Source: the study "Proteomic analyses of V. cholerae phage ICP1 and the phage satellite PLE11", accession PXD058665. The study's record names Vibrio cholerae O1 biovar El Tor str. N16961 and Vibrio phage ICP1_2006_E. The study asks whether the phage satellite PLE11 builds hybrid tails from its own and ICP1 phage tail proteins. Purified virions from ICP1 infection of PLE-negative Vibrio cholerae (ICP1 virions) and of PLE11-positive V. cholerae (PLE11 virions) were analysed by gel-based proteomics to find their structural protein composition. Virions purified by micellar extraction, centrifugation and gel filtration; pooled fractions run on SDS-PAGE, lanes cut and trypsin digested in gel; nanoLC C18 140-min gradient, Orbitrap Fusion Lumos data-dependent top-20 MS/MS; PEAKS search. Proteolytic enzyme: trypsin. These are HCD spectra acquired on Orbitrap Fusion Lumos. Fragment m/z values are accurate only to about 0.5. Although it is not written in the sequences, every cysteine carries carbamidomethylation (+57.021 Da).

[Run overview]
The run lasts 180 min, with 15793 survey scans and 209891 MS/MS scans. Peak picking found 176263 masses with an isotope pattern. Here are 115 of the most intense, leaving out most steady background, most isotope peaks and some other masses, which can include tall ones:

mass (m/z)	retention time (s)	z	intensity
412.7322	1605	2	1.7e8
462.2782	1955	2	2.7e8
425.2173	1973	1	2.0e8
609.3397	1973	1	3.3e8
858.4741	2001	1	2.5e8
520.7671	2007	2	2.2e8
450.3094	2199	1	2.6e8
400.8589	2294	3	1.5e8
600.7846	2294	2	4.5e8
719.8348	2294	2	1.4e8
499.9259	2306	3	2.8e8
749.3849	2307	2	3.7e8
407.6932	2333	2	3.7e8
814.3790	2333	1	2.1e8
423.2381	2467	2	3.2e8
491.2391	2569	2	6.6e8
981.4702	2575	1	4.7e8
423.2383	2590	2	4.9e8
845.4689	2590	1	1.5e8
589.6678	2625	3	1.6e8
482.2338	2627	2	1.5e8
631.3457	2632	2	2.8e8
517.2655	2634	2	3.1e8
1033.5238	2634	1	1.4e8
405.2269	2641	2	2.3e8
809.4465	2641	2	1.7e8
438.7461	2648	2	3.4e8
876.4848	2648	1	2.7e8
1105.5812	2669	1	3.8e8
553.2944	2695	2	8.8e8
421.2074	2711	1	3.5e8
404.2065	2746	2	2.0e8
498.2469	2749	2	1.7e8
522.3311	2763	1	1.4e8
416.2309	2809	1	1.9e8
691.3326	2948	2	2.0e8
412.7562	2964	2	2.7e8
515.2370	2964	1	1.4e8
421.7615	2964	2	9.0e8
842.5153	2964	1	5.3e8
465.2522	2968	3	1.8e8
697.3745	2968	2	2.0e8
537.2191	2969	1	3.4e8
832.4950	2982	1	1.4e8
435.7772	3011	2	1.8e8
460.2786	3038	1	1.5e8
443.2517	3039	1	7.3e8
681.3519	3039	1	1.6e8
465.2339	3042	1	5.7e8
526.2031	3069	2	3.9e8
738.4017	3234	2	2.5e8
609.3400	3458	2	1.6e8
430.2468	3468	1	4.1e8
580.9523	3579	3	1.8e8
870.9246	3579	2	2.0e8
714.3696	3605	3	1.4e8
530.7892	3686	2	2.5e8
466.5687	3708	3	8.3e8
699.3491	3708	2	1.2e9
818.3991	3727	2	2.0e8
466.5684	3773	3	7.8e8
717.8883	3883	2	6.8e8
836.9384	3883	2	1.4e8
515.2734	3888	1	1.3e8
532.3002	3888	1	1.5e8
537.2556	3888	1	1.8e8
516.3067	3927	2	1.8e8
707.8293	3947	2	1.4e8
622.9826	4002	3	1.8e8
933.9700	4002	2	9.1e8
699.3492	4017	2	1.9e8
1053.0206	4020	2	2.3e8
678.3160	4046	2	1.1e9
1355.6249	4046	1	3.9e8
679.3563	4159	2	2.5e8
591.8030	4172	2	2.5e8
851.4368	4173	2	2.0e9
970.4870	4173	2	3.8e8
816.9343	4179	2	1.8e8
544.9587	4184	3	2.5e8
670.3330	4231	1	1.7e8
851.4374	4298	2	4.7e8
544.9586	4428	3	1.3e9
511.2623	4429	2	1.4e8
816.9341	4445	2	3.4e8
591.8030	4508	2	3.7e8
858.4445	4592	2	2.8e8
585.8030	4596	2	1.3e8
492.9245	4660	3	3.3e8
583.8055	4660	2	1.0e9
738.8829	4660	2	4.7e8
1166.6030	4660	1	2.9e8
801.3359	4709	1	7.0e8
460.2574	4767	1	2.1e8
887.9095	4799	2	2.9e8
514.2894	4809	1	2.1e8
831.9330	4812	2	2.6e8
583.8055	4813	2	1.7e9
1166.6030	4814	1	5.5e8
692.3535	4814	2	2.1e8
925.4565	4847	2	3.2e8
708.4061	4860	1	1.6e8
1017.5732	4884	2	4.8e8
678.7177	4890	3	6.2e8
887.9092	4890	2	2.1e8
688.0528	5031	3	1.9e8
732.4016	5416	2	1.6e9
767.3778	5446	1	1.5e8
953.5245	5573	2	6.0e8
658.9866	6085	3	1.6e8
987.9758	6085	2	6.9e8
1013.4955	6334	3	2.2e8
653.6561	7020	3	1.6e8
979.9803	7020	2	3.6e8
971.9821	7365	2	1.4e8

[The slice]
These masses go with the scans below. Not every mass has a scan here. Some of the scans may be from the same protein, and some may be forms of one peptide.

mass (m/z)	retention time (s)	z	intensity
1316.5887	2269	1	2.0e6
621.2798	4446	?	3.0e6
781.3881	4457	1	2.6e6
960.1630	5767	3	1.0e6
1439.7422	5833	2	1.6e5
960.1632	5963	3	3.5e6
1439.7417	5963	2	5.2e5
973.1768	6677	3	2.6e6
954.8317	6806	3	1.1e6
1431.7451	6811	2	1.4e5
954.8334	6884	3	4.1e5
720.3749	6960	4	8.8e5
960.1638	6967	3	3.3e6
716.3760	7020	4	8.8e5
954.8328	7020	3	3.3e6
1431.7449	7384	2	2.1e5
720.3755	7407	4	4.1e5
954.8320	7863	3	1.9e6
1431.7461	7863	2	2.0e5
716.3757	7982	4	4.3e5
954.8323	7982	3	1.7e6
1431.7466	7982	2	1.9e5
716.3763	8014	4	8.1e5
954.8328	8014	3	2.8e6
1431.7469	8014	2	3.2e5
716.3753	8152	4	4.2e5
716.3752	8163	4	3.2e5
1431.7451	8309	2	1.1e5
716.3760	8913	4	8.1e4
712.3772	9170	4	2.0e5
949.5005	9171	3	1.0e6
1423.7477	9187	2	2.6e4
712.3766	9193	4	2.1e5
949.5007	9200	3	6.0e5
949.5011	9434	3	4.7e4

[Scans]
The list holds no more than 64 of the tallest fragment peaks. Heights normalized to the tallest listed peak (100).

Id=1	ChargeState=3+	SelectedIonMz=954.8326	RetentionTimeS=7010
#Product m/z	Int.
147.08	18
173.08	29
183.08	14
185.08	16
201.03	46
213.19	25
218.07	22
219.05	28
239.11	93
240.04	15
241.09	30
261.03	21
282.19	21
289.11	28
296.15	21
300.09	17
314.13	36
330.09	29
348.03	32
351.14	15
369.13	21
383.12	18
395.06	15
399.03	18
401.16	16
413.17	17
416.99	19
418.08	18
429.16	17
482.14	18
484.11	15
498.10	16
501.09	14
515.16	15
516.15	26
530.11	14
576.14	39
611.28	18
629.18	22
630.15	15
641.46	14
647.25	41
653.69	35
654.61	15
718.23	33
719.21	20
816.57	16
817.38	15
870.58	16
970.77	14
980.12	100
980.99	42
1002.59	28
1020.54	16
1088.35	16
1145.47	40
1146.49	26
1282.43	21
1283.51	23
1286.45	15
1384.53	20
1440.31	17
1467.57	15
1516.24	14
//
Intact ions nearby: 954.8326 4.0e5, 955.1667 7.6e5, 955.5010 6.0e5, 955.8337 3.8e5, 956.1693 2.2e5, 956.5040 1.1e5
Likeliest peptide: LSMESVLVTVTATM(ox)THGSALVAAGTEAAK
How sure: 90%
Alternative assignments: LSM(ox)ESVLVTVTATMTHGSALVAAGTEAAK - 5%
Localization is not certain.
Protein: Uncharacterized protein ORF123 (ORF123, F1D1E6, Vibrio phage ICP1)
Annotated peaks (first sequence): 147.08 y1; 218.07 y2; 289.11 y3; 576.14 y6; 718.23 y8; 817.38 y9; 1145.47 y13; 816.57 y17^2; 1002.59 y21^2; 201.03 b2; 401.16 y4-NH3; 183.08 b2-H2O; 314.13 b3-H2O; 530.11 b5-H2O; 173.08 a2; 501.09 y5-H2O or y11^2; 629.18 b6-H2O or y7-H2O; 647.25 y7 or b6; 1146.49 y13 iso1

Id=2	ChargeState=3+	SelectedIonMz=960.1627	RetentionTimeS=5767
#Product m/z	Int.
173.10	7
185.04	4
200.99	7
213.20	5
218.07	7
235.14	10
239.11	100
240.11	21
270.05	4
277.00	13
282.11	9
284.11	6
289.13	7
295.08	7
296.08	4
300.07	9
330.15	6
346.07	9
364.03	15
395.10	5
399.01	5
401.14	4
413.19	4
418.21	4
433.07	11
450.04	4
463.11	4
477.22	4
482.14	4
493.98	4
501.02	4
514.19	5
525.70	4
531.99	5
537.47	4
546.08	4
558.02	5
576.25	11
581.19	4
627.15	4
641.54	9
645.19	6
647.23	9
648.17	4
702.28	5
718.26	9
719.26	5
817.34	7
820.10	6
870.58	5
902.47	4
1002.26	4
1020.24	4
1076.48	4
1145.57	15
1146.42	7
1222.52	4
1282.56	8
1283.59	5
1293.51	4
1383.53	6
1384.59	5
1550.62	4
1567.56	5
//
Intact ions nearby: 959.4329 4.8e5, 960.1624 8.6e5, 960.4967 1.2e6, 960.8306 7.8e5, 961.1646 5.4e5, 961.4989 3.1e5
Against scan 1, the neutral mass is about 15.99 Da heavier. Shared peaks include scan 1's y2, y3, y6, y8, y9 and y13.
Likeliest peptide: LSM(ox)ESVLVTVTATM(ox)THGSALVAAGTEAAK
How sure: 99%
Protein: Uncharacterized protein ORF123 (ORF123, F1D1E6, Vibrio phage ICP1)
Annotated peaks: 218.07 y2; 289.13 y3; 418.21 y4; 576.25 y6; 647.23 y7; 718.26 y8; 817.34 y9; 1145.57 y13; 1282.56 y14; 641.54 y14^2; 902.47 y19^2; 477.22 b4; 239.11 b4^2; 401.14 y4-NH3; 330.15 b3-H2O; 546.08 b5-H2O; 645.19 b6-H2O; 173.10 a2; 648.17 y7 iso1; 719.26 y8 iso1; 1146.42 y13 iso1; 1283.59 y14 iso1

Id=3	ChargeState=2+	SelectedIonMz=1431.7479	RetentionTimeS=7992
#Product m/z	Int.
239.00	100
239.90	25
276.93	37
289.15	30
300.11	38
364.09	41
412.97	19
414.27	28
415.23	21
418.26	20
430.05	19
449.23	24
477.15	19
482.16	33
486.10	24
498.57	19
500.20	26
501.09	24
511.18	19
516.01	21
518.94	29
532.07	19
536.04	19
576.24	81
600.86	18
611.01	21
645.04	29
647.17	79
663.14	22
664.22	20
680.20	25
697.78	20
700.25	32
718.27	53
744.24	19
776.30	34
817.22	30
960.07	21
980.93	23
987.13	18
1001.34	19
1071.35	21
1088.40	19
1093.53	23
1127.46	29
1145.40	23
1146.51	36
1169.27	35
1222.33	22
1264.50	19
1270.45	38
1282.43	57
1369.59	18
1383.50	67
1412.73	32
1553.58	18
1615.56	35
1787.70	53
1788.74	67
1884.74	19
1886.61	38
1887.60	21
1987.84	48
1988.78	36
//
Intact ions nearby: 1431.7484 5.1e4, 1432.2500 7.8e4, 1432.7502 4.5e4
The same neutral mass as scan 1, in a different charge state, but 16 min later. A modification may sit on another residue here, which would move the fragments between the two sites. The peaks in common include that scan's y3, y6, y8, y9 and y13.
Likeliest peptide: LSM(ox)ESVLVTVTATMTHGSALVAAGTEAAK
How sure: 99%
Protein: Uncharacterized protein ORF123 (ORF123, F1D1E6, Vibrio phage ICP1)
Annotated peaks: 289.15 y3; 418.26 y4; 518.94 y5; 576.24 y6; 647.17 y7; 718.27 y8; 817.22 y9; 1001.34 y11; 1088.40 y12; 1145.40 y13; 1282.43 y14; 1383.50 y15; 1615.56 y17; 1787.70 y19; 1886.61 y20; 1987.84 y21; 477.15 b4; 663.14 b6; 776.30 b7; 1071.35 y12-NH3; 1127.46 y13-H2O; 1264.50 y14-H2O; 645.04 b6-H2O; 536.04 a5; 1788.74 y19 iso1; 1887.60 y20 iso1; 1988.78 y21 iso1

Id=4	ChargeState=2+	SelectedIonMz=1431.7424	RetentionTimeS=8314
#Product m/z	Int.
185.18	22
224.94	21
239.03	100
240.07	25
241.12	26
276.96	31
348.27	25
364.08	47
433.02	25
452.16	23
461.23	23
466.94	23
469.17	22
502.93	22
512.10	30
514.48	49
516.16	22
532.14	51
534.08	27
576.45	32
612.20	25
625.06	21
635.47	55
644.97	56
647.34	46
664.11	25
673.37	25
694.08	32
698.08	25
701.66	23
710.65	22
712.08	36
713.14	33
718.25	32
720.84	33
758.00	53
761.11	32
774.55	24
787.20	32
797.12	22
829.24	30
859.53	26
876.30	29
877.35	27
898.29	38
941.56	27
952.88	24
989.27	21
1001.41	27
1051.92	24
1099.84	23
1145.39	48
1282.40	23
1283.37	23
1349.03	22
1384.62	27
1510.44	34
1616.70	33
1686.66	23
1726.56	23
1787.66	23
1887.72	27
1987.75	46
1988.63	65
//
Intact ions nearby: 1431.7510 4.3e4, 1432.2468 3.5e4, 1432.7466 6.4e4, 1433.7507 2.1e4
The same neutral mass as scan 1, at another charge, but 22 min later. A modification may sit on another residue here, which would move the fragments between the two sites. Recurring here: that scan's y6, y8 and y13.
Likeliest peptide: LSM(ox)ESVLVTVTATMTHGSALVAAGTEAAK
How sure: 75%
Alternative assignments: LSMESVLVTVTATM(ox)THGSALVAAGTEAAK - 15%
Localization is not certain.
Protein: Uncharacterized protein ORF123 (ORF123, F1D1E6, Vibrio phage ICP1)
Annotated peaks (first sequence): 576.45 y6; 647.34 y7; 718.25 y8; 1001.41 y11; 1145.39 y13; 1282.40 y14; 758.00 y16^2; 1686.66 y18; 1787.66 y19; 1987.75 y21; 348.27 b3; 859.53 b16^2; 1283.37 y14 iso1; 1988.63 y21 iso1

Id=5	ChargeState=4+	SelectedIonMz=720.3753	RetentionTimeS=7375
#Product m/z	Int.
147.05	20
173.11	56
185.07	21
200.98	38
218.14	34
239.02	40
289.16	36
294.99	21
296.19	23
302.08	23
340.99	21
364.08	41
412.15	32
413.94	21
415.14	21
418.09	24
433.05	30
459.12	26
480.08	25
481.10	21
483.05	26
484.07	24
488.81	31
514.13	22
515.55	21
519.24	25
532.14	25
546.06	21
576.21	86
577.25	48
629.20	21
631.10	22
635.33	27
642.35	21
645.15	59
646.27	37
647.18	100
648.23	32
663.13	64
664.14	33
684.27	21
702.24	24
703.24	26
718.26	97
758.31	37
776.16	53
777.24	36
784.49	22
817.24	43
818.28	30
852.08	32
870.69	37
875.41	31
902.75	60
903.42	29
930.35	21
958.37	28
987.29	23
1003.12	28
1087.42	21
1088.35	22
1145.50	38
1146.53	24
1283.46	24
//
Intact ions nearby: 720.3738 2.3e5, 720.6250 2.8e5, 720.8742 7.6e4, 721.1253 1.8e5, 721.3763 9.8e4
Same neutral mass as scan 2, in a different charge state, but 27 min later. Recurring here: that scan's y3, y4, y6, y7, y8, y9, y13 and y19^2.
Likeliest peptide: LSM(ox)ESVLVTVTATM(ox)THGSALVAAGTEAAK
How sure: 98%
Protein: Uncharacterized protein ORF123 (ORF123, F1D1E6, Vibrio phage ICP1)
Annotated peaks: 147.05 y1; 218.14 y2; 289.16 y3; 418.09 y4; 519.24 y5; 576.21 y6; 647.18 y7; 718.26 y8; 817.24 y9; 1088.35 y12; 1145.50 y13; 852.08 y18^2; 902.75 y19^2; 200.98 b2; 663.13 b6; 776.16 b7; 875.41 b8; 459.12 b4-H2O; 546.06 b5-H2O; 645.15 b6-H2O; 758.31 b7-H2O; 958.37 b9-H2O; 173.11 a2; 930.35 y10 or b18-H2O^2; 648.23 y7 iso1; 664.14 b6 iso1; 1146.53 y13 iso1

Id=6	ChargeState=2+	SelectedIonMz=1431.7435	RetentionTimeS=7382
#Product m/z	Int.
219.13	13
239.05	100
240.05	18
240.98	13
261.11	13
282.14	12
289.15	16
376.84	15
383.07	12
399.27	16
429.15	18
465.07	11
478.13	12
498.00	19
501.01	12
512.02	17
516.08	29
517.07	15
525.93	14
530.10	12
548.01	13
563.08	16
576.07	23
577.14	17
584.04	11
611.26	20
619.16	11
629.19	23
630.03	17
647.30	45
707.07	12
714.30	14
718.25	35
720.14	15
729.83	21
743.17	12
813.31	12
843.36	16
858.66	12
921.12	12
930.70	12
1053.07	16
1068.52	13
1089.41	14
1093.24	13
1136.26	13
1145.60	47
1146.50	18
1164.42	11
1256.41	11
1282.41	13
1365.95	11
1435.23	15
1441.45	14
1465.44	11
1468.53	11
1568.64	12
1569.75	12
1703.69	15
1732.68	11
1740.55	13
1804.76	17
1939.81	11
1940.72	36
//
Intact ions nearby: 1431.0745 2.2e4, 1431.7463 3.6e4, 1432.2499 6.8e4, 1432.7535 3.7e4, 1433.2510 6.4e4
Same neutral mass as scan 1, in a different charge state, but 6 min later. Recurring here: that scan's y3, y8 and y13.
Likeliest peptide: LSMESVLVTVTATM(ox)THGSALVAAGTEAAK
How sure: 75%
Alternative assignments: LSM(ox)ESVLVTVTATMTHGSALVAAGTEAAK - 15%
Localization is not certain.
Protein: Uncharacterized protein ORF123 (ORF123, F1D1E6, Vibrio phage ICP1)
Annotated peaks (first sequence): 289.15 y3; 718.25 y8; 1145.60 y13; 530.10 b5-H2O; 629.19 b6-H2O; 647.30 y7 or b6; 1146.50 y13 iso1

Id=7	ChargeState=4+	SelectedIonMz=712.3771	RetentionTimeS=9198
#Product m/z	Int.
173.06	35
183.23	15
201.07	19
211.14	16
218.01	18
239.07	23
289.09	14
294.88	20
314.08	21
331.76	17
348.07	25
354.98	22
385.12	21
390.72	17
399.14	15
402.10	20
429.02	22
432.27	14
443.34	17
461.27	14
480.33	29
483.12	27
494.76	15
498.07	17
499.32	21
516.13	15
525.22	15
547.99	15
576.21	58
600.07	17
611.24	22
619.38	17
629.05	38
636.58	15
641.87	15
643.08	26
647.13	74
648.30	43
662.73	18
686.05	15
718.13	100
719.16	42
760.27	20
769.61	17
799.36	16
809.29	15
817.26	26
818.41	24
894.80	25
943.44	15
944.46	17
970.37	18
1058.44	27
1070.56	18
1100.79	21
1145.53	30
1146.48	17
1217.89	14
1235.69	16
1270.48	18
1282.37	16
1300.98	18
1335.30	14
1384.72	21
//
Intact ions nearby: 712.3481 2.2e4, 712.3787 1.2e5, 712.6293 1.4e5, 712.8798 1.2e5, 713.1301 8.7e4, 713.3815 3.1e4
Relative to scan 1, this peptide measures about 16.00 Da lighter. Shared peaks include that scan's b2, y2, y3, y6, y8, y9 and y13.
Likeliest peptide: LSMESVLVTVTATMTHGSALVAAGTEAAK
How sure: 99%
Protein: Uncharacterized protein ORF123 (ORF123, F1D1E6, Vibrio phage ICP1)
Annotated peaks: 218.01 y2; 289.09 y3; 576.21 y6; 718.13 y8; 817.26 y9; 1145.53 y13; 1282.37 y14; 641.87 y14^2; 894.80 y19^2; 201.07 b2; 547.99 b5; 760.27 b7; 314.08 b3-H2O; 1270.48 b26-H2O^2; 173.06 a2; 647.13 y7 or b6; 799.36 y9-H2O or y17-H2O^2; 1100.79 y23^2 or b22^2; 719.16 y8 iso1; 1146.48 y13 iso1

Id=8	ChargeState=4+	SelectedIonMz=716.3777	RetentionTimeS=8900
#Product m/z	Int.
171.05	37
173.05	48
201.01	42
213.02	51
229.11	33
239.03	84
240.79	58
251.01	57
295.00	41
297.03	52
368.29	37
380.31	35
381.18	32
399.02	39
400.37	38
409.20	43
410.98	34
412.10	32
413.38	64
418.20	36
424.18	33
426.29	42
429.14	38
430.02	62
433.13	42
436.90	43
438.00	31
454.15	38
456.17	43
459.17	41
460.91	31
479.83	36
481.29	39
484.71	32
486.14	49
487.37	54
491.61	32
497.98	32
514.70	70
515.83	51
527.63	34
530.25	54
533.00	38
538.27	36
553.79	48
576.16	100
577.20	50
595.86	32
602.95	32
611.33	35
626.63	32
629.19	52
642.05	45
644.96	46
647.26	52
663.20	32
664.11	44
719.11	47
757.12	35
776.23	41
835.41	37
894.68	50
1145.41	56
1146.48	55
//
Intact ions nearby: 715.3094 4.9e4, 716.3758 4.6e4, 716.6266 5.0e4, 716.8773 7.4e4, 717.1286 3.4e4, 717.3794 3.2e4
Same neutral mass as scan 3, at another charge, but 15 min later. Recurring here: that scan's b6, b7, y4, y6, y7 and y13.
Likeliest peptide: LSM(ox)ESVLVTVTATMTHGSALVAAGTEAAK
How sure: 90%
Protein: Uncharacterized protein ORF123 (ORF123, F1D1E6, Vibrio phage ICP1)
Annotated peaks: 418.20 y4; 576.16 y6; 647.26 y7; 1145.41 y13; 642.05 y14^2; 894.68 y19^2; 201.01 b2; 663.20 b6; 776.23 b7; 173.05 a2; 577.20 y6 iso1

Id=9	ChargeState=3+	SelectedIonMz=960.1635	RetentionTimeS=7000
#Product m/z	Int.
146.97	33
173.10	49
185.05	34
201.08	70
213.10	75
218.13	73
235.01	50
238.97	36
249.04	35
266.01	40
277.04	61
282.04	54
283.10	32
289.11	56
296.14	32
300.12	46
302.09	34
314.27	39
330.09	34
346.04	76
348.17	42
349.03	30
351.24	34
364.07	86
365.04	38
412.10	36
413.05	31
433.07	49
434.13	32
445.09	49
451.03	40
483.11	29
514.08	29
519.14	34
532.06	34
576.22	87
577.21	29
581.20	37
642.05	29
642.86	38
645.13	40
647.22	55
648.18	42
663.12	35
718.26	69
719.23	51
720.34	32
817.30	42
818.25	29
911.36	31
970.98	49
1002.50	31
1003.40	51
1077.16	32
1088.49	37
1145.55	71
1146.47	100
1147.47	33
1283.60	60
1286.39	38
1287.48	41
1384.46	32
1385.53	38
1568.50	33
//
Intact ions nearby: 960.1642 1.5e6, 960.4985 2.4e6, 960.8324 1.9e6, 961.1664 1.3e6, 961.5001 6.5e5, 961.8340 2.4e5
The same precursor as scan 2, but 21 min later. Shared peaks include that scan's y2, y3, y6, y7, y8, y9 and y13.
Likeliest peptide: LSM(ox)ESVLVTVTATM(ox)THGSALVAAGTEAAK
How sure: 99%
Protein: Uncharacterized protein ORF123 (ORF123, F1D1E6, Vibrio phage ICP1)
Annotated peaks: 146.97 y1; 218.13 y2; 289.11 y3; 519.14 y5; 576.22 y6; 647.22 y7; 718.26 y8; 817.30 y9; 1088.49 y12; 1145.55 y13; 642.05 y14^2; 1002.50 y21^2; 201.08 b2; 348.17 b3; 330.09 b3-H2O; 173.10 a2; 577.21 y6 iso1

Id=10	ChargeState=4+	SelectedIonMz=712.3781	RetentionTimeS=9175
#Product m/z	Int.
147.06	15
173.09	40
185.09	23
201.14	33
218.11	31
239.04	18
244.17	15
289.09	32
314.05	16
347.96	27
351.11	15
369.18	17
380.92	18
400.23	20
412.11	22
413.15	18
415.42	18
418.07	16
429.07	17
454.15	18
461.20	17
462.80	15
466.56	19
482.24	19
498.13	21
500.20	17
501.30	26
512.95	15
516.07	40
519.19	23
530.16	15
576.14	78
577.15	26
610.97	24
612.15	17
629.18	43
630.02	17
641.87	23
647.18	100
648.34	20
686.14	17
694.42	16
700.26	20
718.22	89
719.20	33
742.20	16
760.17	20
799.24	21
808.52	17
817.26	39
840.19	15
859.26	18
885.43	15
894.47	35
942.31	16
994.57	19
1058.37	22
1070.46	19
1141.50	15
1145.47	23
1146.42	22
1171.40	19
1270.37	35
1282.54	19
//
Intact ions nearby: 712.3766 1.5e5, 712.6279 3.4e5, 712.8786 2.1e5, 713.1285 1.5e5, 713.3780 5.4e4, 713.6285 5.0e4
The same precursor as scan 7 and at about the same time. Recurring here: scan 7's y3, y6, y8, y9, y13, y14, y14^2 and y19^2.
Likeliest peptide: LSMESVLVTVTATMTHGSALVAAGTEAAK
How sure: 99%
Protein: Uncharacterized protein ORF123 (ORF123, F1D1E6, Vibrio phage ICP1)
Annotated peaks: 147.06 y1; 218.11 y2; 289.09 y3; 418.07 y4; 519.19 y5; 576.14 y6; 718.22 y8; 817.26 y9; 501.30 y11^2; 1145.47 y13; 1282.54 y14; 641.87 y14^2; 808.52 y17^2; 894.47 y19^2; 994.57 y21^2; 201.14 b2; 461.20 b4; 760.17 b7; 859.26 b8; 700.26 y8-H2O; 1070.46 y12-H2O; 885.43 y19-H2O^2; 314.05 b3-H2O; 742.20 b7-H2O; 942.31 b9-H2O; 173.09 a2; 530.16 b5-H2O or b10^2; 629.18 b6-H2O or y7-H2O; 647.18 y7 or b6; 799.24 y17-H2O^2 or y9-H2O; 577.15 y6 iso1; 719.20 y8 iso1

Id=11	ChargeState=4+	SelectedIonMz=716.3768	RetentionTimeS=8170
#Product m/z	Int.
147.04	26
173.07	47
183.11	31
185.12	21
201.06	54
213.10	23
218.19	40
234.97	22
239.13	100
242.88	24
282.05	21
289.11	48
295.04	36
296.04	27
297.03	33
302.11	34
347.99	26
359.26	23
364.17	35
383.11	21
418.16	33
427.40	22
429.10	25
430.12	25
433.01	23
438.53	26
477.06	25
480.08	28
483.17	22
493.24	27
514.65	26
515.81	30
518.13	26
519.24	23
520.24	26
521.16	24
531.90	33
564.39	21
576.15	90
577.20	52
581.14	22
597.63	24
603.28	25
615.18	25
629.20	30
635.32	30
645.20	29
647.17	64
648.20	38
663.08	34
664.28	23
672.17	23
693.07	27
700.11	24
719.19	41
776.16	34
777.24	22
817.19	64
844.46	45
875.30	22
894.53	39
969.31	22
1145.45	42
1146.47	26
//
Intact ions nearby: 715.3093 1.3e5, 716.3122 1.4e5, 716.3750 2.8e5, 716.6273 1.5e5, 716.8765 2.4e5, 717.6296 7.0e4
Same neutral mass as scan 1, at another charge, but 19 min later. A modification may sit on another residue here, which would move the fragments between the two sites. Recurring here: scan 1's b2, y1, y2, y3, y6, y9 and y13.
Likeliest peptide: LSM(ox)ESVLVTVTATMTHGSALVAAGTEAAK
How sure: 99%
Protein: Uncharacterized protein ORF123 (ORF123, F1D1E6, Vibrio phage ICP1)
Annotated peaks: 147.04 y1; 218.19 y2; 289.11 y3; 418.16 y4; 576.15 y6; 647.17 y7; 817.19 y9; 1145.45 y13; 894.53 y19^2; 201.06 b2; 347.99 b3; 477.06 b4; 663.08 b6; 776.16 b7; 875.30 b8; 629.20 y7-H2O; 645.20 b6-H2O; 173.07 a2; 777.24 b7 iso1; 1146.47 y13 iso1

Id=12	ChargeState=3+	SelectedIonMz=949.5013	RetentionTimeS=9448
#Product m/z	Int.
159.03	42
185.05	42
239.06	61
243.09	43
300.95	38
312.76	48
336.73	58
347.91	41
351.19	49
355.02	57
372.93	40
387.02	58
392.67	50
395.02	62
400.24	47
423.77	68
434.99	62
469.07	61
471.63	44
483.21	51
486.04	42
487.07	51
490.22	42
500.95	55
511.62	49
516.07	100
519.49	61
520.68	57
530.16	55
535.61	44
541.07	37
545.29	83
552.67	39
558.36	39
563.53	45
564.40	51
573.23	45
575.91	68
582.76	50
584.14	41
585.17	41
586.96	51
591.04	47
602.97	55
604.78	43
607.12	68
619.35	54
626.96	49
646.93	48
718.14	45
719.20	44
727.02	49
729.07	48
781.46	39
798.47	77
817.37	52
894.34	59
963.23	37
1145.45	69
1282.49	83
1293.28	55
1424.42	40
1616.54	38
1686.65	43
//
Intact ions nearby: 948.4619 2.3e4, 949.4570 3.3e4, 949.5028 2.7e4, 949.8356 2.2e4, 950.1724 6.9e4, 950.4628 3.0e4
The same neutral mass as scan 10, in a different charge state, but 5 min later. Recurring here: scan 10's y8, y9, y13, y14 and y19^2.
Likeliest peptide: LSMESVLVTVTATMTHGSALVAAGTEAAK
How sure: 90%
Protein: Uncharacterized protein ORF123 (ORF123, F1D1E6, Vibrio phage ICP1)
Annotated peaks: 718.14 y8; 817.37 y9; 1145.45 y13; 1282.49 y14; 1686.65 y18; 894.34 y19^2

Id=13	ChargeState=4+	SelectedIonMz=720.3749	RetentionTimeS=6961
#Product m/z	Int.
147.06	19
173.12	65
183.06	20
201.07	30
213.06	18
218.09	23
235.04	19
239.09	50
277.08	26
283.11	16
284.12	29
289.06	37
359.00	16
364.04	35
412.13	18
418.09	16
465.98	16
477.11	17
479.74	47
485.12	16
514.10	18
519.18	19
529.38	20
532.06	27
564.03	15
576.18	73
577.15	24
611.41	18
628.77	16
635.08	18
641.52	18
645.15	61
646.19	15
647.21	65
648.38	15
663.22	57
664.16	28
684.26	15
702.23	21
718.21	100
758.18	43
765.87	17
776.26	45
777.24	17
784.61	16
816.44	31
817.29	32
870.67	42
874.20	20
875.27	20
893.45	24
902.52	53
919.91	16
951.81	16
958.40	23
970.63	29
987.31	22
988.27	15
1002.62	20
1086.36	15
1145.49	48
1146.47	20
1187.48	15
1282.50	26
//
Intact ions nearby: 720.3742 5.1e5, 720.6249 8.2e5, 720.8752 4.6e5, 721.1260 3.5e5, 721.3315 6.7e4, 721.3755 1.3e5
Same precursor as scan 5, but 7 min earlier. Shared peaks include that scan's y4, y5, y6, y7, y8, y9, y13 and y19^2.
Likeliest peptide: LSM(ox)ESVLVTVTATM(ox)THGSALVAAGTEAAK
How sure: 99%
Protein: Uncharacterized protein ORF123 (ORF123, F1D1E6, Vibrio phage ICP1)
Annotated peaks: 147.06 y1; 218.09 y2; 289.06 y3; 418.09 y4; 519.18 y5; 576.18 y6; 647.21 y7; 718.21 y8; 817.29 y9; 1145.49 y13; 1282.50 y14; 765.87 y16^2; 816.44 y17^2; 902.52 y19^2; 951.81 y20^2; 1002.62 y21^2; 201.07 b2; 477.11 b4; 239.09 b4^2; 564.03 b5; 663.22 b6; 776.26 b7; 875.27 b8; 183.06 b2-H2O; 645.15 b6-H2O; 958.40 b9-H2O; 173.12 a2; 893.45 y19-H2O^2 or y27^3; 577.15 y6 iso1; 646.19 b6-H2O iso1; 648.38 y7 iso1; 664.16 b6 iso1; 777.24 b7 iso1; 1146.47 y13 iso1

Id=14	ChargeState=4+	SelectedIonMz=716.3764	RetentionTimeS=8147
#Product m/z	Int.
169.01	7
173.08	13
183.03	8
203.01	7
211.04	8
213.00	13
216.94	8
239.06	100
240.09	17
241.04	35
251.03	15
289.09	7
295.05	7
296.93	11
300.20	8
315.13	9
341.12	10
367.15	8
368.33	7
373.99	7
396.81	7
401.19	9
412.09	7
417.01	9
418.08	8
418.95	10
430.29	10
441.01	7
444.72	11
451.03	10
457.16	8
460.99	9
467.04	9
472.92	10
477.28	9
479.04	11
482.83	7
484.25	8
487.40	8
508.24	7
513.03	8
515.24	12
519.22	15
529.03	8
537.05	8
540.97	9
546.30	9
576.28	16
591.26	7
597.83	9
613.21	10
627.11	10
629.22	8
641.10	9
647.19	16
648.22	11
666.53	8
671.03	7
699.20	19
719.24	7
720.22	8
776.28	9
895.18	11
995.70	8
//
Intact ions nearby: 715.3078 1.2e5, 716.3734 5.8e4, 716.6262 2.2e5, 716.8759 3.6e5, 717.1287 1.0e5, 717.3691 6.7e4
Same precursor as scan 11 and at about the same time. Recurring here: that scan's b4, b7, y3, y6 and y7.
Likeliest peptide: LSM(ox)ESVLVTVTATMTHGSALVAAGTEAAK
How sure: 80%
Alternative assignments: LSMESVLVTVTATM(ox)THGSALVAAGTEAAK - 10%
Localization is not certain.
Protein: Uncharacterized protein ORF123 (ORF123, F1D1E6, Vibrio phage ICP1)
Annotated peaks (first sequence): 289.09 y3; 519.22 y5; 576.28 y6; 647.19 y7; 477.28 b4; 239.06 b4^2; 776.28 b7; 401.19 y4-NH3; 629.22 y7-H2O; 183.03 b2-H2O; 173.08 a2

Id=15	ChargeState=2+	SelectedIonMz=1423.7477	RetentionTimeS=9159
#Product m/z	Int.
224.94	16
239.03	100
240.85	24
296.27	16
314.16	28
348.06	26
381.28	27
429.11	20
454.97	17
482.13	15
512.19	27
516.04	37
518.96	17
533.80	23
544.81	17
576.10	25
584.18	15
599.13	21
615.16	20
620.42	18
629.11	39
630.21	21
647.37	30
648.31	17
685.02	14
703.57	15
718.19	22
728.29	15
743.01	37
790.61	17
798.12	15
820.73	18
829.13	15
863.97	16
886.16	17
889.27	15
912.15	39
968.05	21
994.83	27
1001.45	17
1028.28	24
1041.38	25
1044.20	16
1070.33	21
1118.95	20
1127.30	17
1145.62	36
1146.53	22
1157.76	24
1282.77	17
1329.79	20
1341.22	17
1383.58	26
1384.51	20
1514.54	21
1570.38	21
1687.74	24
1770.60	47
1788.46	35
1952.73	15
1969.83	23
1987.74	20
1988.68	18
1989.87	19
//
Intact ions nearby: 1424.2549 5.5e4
Same neutral mass as scan 12, at another charge, but 5 min earlier. Shared peaks include that scan's y8, y13 and y14.
Likeliest peptide: LSMESVLVTVTATMTHGSALVAAGTEAAK
How sure: 90%
Protein: Uncharacterized protein ORF123 (ORF123, F1D1E6, Vibrio phage ICP1)
Annotated peaks: 576.10 y6; 718.19 y8; 1001.45 y11; 1145.62 y13; 1282.77 y14; 1383.58 y15; 1514.54 y16; 1987.74 y21; 994.83 y21^2; 1044.20 y22^2; 314.16 b3-H2O; 629.11 b6-H2O; 1041.38 b10-H2O; 647.37 y7 or b6; 630.21 b6-H2O iso1; 1146.53 y13 iso1; 1384.51 y15 iso1; 1988.68 y21 iso1

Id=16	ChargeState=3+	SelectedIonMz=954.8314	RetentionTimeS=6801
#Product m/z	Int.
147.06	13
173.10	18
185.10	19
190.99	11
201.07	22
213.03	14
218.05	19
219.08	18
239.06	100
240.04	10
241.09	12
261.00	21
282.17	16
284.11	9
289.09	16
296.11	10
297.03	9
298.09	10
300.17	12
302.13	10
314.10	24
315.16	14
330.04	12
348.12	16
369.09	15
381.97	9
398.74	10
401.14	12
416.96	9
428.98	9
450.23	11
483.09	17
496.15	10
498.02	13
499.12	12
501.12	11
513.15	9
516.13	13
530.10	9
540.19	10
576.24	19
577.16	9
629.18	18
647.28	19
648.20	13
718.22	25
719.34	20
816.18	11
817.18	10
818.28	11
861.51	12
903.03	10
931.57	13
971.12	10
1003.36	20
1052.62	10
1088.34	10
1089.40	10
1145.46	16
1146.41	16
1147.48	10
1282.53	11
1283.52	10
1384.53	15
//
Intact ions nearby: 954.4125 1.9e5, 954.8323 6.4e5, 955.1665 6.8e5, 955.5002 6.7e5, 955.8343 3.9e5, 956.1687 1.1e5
The same precursor as scan 1, but 3 min earlier. The peaks in common include that scan's b2, y1, y2, y3, y6, y8 and y13.
Likeliest peptide: LSMESVLVTVTATM(ox)THGSALVAAGTEAAK
How sure: 55%
Alternative assignments: LSM(ox)ESVLVTVTATMTHGSALVAAGTEAAK - 35%
Localization is not certain.
Protein: Uncharacterized protein ORF123 (ORF123, F1D1E6, Vibrio phage ICP1)
Annotated peaks (first sequence): 147.06 y1; 218.05 y2; 289.09 y3; 576.24 y6; 718.22 y8; 1145.46 y13; 1282.53 y14; 201.07 b2; 931.57 b18^2; 401.14 y4-NH3; 314.10 b3-H2O; 173.10 a2; 501.12 y5-H2O or y11^2; 647.28 y7 or b6; 577.16 y6 iso1; 1283.52 y14 iso1

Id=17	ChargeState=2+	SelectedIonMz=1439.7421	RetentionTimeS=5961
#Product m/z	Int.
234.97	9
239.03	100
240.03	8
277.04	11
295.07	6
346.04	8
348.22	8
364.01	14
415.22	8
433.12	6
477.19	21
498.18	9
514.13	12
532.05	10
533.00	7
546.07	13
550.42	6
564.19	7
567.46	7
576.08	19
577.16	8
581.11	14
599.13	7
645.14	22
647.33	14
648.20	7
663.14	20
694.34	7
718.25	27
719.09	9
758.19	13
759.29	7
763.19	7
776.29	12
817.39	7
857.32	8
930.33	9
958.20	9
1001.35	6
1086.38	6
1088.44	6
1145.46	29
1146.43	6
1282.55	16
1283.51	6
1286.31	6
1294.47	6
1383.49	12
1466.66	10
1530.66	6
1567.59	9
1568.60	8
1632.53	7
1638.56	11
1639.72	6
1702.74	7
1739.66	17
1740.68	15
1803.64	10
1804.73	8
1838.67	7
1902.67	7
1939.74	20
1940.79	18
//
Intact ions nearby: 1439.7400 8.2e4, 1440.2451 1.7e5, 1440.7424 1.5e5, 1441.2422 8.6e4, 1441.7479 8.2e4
The same neutral mass as scan 13, at another charge, but 17 min earlier. Recurring here: that scan's b6, b7, y6, y7, y8, y9, y13 and y14.
Likeliest peptide: LSM(ox)ESVLVTVTATM(ox)THGSALVAAGTEAAK
How sure: 99%
Protein: Uncharacterized protein ORF123 (ORF123, F1D1E6, Vibrio phage ICP1)
Annotated peaks: 576.08 y6; 647.33 y7; 718.25 y8; 817.39 y9; 930.33 y10; 1001.35 y11; 1088.44 y12; 1145.46 y13; 1282.55 y14; 1383.49 y15; 1530.66 y16; 1702.74 y18; 1803.64 y19; 1902.67 y20; 348.22 b3; 477.19 b4; 564.19 b5; 663.14 b6; 776.29 b7; 546.07 b5-H2O; 645.14 b6-H2O; 758.19 b7-H2O; 857.32 b8-H2O; 958.20 b9-H2O; 577.16 y6 iso1; 648.20 y7 iso1; 719.09 y8 iso1; 759.29 b7-H2O iso1; 1146.43 y13 iso1; 1283.51 y14 iso1; 1804.73 y19 iso1

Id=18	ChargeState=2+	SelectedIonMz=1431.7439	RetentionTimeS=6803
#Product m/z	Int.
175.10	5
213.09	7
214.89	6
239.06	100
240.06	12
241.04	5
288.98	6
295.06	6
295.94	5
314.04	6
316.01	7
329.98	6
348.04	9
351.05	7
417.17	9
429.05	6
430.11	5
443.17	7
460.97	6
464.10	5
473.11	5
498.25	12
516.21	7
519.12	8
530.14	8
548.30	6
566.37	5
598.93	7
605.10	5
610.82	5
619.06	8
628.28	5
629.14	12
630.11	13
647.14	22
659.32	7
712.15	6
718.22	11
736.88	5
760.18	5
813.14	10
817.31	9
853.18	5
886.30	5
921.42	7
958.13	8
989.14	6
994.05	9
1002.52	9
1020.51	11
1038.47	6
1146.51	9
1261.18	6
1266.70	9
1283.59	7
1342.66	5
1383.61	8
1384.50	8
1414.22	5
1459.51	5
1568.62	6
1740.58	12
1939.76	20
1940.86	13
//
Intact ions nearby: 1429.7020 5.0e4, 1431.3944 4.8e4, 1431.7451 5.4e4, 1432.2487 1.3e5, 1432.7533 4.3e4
The same neutral mass as scan 1, in a different charge state, but 3 min earlier. The peaks in common include that scan's y3, y8, y9 and y21^2.
Likeliest peptide: LSMESVLVTVTATM(ox)THGSALVAAGTEAAK
How sure: 90%
Protein: Uncharacterized protein ORF123 (ORF123, F1D1E6, Vibrio phage ICP1)
Annotated peaks: 288.98 y3; 519.12 y5; 718.22 y8; 817.31 y9; 1383.61 y15; 1002.52 y21^2; 460.97 b4; 548.30 b5; 760.18 b7; 314.04 b3-H2O; 443.17 b4-H2O; 530.14 b5-H2O; 629.14 b6-H2O; 619.06 a6; 630.11 y7-NH3 or b6-NH3; 647.14 b6 or y7; 1384.50 y15 iso1

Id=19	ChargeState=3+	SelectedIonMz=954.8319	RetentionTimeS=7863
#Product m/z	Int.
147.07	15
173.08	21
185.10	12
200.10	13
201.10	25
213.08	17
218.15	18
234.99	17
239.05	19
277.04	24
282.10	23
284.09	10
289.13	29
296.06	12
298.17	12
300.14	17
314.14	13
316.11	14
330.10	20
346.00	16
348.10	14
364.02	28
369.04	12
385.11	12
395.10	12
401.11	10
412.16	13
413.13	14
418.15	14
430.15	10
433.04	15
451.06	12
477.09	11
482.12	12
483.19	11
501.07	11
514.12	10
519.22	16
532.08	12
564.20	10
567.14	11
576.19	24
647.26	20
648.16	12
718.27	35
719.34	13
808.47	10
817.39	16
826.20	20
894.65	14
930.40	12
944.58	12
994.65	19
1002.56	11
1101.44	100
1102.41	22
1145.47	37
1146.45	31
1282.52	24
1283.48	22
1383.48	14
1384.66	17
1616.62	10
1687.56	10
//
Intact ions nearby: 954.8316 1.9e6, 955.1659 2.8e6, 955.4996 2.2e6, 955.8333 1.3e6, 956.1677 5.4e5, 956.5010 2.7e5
Same neutral mass as scan 18, at another charge, but 18 min later. A modification may sit on another residue here, which would move the fragments between the two sites. The peaks in common include that scan's y3, y5, y8 and y9.
Likeliest peptide: LSM(ox)ESVLVTVTATMTHGSALVAAGTEAAK
How sure: 99%
Protein: Uncharacterized protein ORF123 (ORF123, F1D1E6, Vibrio phage ICP1)
Annotated peaks: 147.07 y1; 218.15 y2; 289.13 y3; 418.15 y4; 519.22 y5; 576.19 y6; 647.26 y7; 718.27 y8; 817.39 y9; 930.40 y10; 1145.47 y13; 1282.52 y14; 808.47 y17^2; 894.65 y19^2; 994.65 y21^2; 201.10 b2; 348.10 b3; 477.09 b4; 239.05 b4^2; 564.20 b5; 200.10 y2-H2O; 401.11 y4-NH3; 330.10 b3-H2O; 173.08 a2; 719.34 y8 iso1; 1146.45 y13 iso1; 1283.48 y14 iso1

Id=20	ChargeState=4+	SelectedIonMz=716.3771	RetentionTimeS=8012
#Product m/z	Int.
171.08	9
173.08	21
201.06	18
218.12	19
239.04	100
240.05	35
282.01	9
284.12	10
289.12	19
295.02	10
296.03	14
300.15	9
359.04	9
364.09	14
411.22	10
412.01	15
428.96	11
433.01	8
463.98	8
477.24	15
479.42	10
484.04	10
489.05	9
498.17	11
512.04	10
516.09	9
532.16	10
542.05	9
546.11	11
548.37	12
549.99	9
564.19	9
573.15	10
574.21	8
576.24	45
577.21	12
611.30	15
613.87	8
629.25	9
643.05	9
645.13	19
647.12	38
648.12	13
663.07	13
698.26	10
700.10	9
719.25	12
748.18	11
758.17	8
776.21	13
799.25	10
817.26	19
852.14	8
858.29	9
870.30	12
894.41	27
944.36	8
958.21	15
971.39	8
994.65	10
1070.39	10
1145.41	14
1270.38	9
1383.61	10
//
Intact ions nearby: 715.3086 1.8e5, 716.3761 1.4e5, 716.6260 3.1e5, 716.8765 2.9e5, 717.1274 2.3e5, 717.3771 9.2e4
Same precursor as scan 11, but 3 min earlier. Shared peaks include scan 11's b7, y2, y3, y6, y7, y9, y13 and y19^2.
Likeliest peptide: LSM(ox)ESVLVTVTATMTHGSALVAAGTEAAK
How sure: 99%
Protein: Uncharacterized protein ORF123 (ORF123, F1D1E6, Vibrio phage ICP1)
Annotated peaks: 218.12 y2; 289.12 y3; 576.24 y6; 647.12 y7; 817.26 y9; 1145.41 y13; 573.15 y13^2; 1383.61 y15; 894.41 y19^2; 944.36 y20^2; 994.65 y21^2; 201.06 b2; 477.24 b4; 239.04 b4^2; 564.19 b5; 663.07 b6; 776.21 b7; 629.25 y7-H2O; 1070.39 y12-H2O; 546.11 b5-H2O; 645.13 b6-H2O; 173.08 a2; 799.25 y9-H2O or y17-H2O^2; 577.21 y6 iso1; 648.12 y7 iso1

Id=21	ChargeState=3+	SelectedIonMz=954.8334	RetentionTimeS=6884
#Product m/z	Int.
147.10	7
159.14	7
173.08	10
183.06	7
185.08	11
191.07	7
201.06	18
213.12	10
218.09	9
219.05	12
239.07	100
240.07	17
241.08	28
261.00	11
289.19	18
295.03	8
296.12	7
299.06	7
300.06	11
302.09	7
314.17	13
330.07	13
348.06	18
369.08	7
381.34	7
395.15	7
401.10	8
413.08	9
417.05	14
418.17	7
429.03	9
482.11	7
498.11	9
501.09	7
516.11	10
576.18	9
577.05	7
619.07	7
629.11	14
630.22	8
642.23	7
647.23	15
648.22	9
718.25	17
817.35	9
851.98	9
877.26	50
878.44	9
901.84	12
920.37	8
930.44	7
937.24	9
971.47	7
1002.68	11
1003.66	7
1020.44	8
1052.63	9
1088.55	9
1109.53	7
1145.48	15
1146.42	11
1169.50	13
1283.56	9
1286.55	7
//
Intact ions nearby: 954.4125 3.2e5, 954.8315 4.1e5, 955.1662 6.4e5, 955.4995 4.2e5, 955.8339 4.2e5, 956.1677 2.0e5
Same neutral mass as scan 11, in a different charge state, but 21 min earlier. A modification may sit on another residue here, which would move the fragments between the two sites. Shared peaks include that scan's b2, y1, y2, y3, y6, y9 and y13.
Likeliest peptide: LSMESVLVTVTATM(ox)THGSALVAAGTEAAK
How sure: 80%
Alternative assignments: LSM(ox)ESVLVTVTATMTHGSALVAAGTEAAK - 20%
Localization is not certain.
Protein: Uncharacterized protein ORF123 (ORF123, F1D1E6, Vibrio phage ICP1)
Annotated peaks (first sequence): 147.10 y1; 218.09 y2; 289.19 y3; 576.18 y6; 718.25 y8; 817.35 y9; 930.44 y10; 1088.55 y12; 1145.48 y13; 642.23 y14^2; 851.98 y18^2; 1002.68 y21^2; 201.06 b2; 401.10 y4-NH3; 183.06 b2-H2O; 314.17 b3-H2O; 173.08 a2; 647.23 y7 or b6; 1146.42 y13 iso1

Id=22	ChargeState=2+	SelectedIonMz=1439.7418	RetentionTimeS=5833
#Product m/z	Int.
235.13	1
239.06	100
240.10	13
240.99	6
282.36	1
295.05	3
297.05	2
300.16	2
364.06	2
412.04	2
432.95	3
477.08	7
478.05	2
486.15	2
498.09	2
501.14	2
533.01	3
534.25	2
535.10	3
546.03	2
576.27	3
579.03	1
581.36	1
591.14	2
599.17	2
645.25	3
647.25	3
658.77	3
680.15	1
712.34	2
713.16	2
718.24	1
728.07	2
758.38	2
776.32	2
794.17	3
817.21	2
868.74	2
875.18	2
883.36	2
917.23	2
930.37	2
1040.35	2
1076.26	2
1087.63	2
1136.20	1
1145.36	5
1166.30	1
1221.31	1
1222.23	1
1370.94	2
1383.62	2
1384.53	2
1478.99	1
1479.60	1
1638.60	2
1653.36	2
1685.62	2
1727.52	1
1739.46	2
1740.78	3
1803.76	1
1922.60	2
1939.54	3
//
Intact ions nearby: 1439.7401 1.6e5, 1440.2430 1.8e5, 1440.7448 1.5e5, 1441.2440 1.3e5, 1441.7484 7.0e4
Same precursor as scan 17, but 2 min earlier. Shared peaks include that scan's b4, b7, y6 and y7.
Likeliest peptide: LSM(ox)ESVLVTVTATM(ox)THGSALVAAGTEAAK
How sure: 90%
Protein: Uncharacterized protein ORF123 (ORF123, F1D1E6, Vibrio phage ICP1)
Annotated peaks: 576.27 y6; 647.25 y7; 477.08 b4; 776.32 b7; 501.14 y5-H2O; 546.03 b5-H2O; 645.25 b6-H2O; 478.05 b4 iso1

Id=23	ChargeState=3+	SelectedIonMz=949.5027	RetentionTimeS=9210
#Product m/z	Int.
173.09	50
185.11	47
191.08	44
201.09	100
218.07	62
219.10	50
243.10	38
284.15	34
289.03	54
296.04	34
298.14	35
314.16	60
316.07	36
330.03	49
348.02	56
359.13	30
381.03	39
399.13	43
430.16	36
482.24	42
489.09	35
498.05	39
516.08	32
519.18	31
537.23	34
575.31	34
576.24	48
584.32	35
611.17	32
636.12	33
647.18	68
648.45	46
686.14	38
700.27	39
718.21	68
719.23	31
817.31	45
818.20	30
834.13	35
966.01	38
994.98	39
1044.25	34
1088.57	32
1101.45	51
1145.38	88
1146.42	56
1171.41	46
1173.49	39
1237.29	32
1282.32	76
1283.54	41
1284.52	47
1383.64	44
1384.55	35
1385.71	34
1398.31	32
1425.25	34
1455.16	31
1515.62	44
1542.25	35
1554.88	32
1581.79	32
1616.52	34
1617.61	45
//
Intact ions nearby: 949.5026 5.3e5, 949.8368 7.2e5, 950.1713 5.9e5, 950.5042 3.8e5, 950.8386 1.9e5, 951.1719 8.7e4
The same neutral mass as scan 10, in a different charge state. Shared peaks include that scan's y2, y3, y5, y6, y8, y9, y13 and y21^2.
Likeliest peptide: LSMESVLVTVTATMTHGSALVAAGTEAAK
How sure: 99%
Protein: Uncharacterized protein ORF123 (ORF123, F1D1E6, Vibrio phage ICP1)
Annotated peaks: 218.07 y2; 289.03 y3; 519.18 y5; 576.24 y6; 718.21 y8; 817.31 y9; 1088.57 y12; 1145.38 y13; 1383.64 y15; 994.98 y21^2; 1044.25 y22^2; 201.09 b2; 173.09 a2; 647.18 y7 or b6; 719.23 y8 iso1; 818.20 y9 iso1; 1146.42 y13 iso1; 1384.55 y15 iso1

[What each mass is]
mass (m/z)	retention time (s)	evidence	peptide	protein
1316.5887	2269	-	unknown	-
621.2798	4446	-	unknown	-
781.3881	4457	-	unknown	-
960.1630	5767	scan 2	LSM(ox)ESVLVTVTATM(ox)THGSALVAAGTEAAK	ORF123
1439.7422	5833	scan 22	LSM(ox)ESVLVTVTATM(ox)THGSALVAAGTEAAK	ORF123
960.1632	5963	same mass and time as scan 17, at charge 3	LSM(ox)ESVLVTVTATM(ox)THGSALVAAGTEAAK	ORF123
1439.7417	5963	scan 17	LSM(ox)ESVLVTVTATM(ox)THGSALVAAGTEAAK	ORF123
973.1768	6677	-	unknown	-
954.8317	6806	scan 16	LSMESVLVTVTATM(ox)THGSALVAAGTEAAK (site uncertain)	ORF123
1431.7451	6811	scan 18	LSMESVLVTVTATM(ox)THGSALVAAGTEAAK	ORF123
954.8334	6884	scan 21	LSMESVLVTVTATM(ox)THGSALVAAGTEAAK (site uncertain)	ORF123
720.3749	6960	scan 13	LSM(ox)ESVLVTVTATM(ox)THGSALVAAGTEAAK	ORF123
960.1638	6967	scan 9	LSM(ox)ESVLVTVTATM(ox)THGSALVAAGTEAAK	ORF123
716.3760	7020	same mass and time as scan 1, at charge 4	LSMESVLVTVTATM(ox)THGSALVAAGTEAAK (site uncertain)	ORF123
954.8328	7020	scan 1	LSMESVLVTVTATM(ox)THGSALVAAGTEAAK (site uncertain)	ORF123
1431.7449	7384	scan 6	LSMESVLVTVTATM(ox)THGSALVAAGTEAAK (site uncertain)	ORF123
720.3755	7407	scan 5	LSM(ox)ESVLVTVTATM(ox)THGSALVAAGTEAAK	ORF123
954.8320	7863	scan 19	LSM(ox)ESVLVTVTATMTHGSALVAAGTEAAK	ORF123
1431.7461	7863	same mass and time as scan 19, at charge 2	LSM(ox)ESVLVTVTATMTHGSALVAAGTEAAK	ORF123
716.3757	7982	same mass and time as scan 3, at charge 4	LSM(ox)ESVLVTVTATMTHGSALVAAGTEAAK	ORF123
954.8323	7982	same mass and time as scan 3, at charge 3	LSM(ox)ESVLVTVTATMTHGSALVAAGTEAAK	ORF123
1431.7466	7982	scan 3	LSM(ox)ESVLVTVTATMTHGSALVAAGTEAAK	ORF123
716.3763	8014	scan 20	LSM(ox)ESVLVTVTATMTHGSALVAAGTEAAK	ORF123
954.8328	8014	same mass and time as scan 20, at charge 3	LSM(ox)ESVLVTVTATMTHGSALVAAGTEAAK	ORF123
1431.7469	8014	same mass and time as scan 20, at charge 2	LSM(ox)ESVLVTVTATMTHGSALVAAGTEAAK	ORF123
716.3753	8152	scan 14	LSM(ox)ESVLVTVTATMTHGSALVAAGTEAAK (site uncertain)	ORF123
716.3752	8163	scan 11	LSM(ox)ESVLVTVTATMTHGSALVAAGTEAAK	ORF123
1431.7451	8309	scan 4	LSM(ox)ESVLVTVTATMTHGSALVAAGTEAAK (site uncertain)	ORF123
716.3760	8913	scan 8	LSM(ox)ESVLVTVTATMTHGSALVAAGTEAAK	ORF123
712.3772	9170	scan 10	LSMESVLVTVTATMTHGSALVAAGTEAAK	ORF123
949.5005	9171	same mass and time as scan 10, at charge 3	LSMESVLVTVTATMTHGSALVAAGTEAAK	ORF123
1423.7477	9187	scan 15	LSMESVLVTVTATMTHGSALVAAGTEAAK	ORF123
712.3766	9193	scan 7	LSMESVLVTVTATMTHGSALVAAGTEAAK	ORF123
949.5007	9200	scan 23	LSMESVLVTVTATMTHGSALVAAGTEAAK	ORF123
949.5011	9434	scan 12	LSMESVLVTVTATMTHGSALVAAGTEAAK	ORF123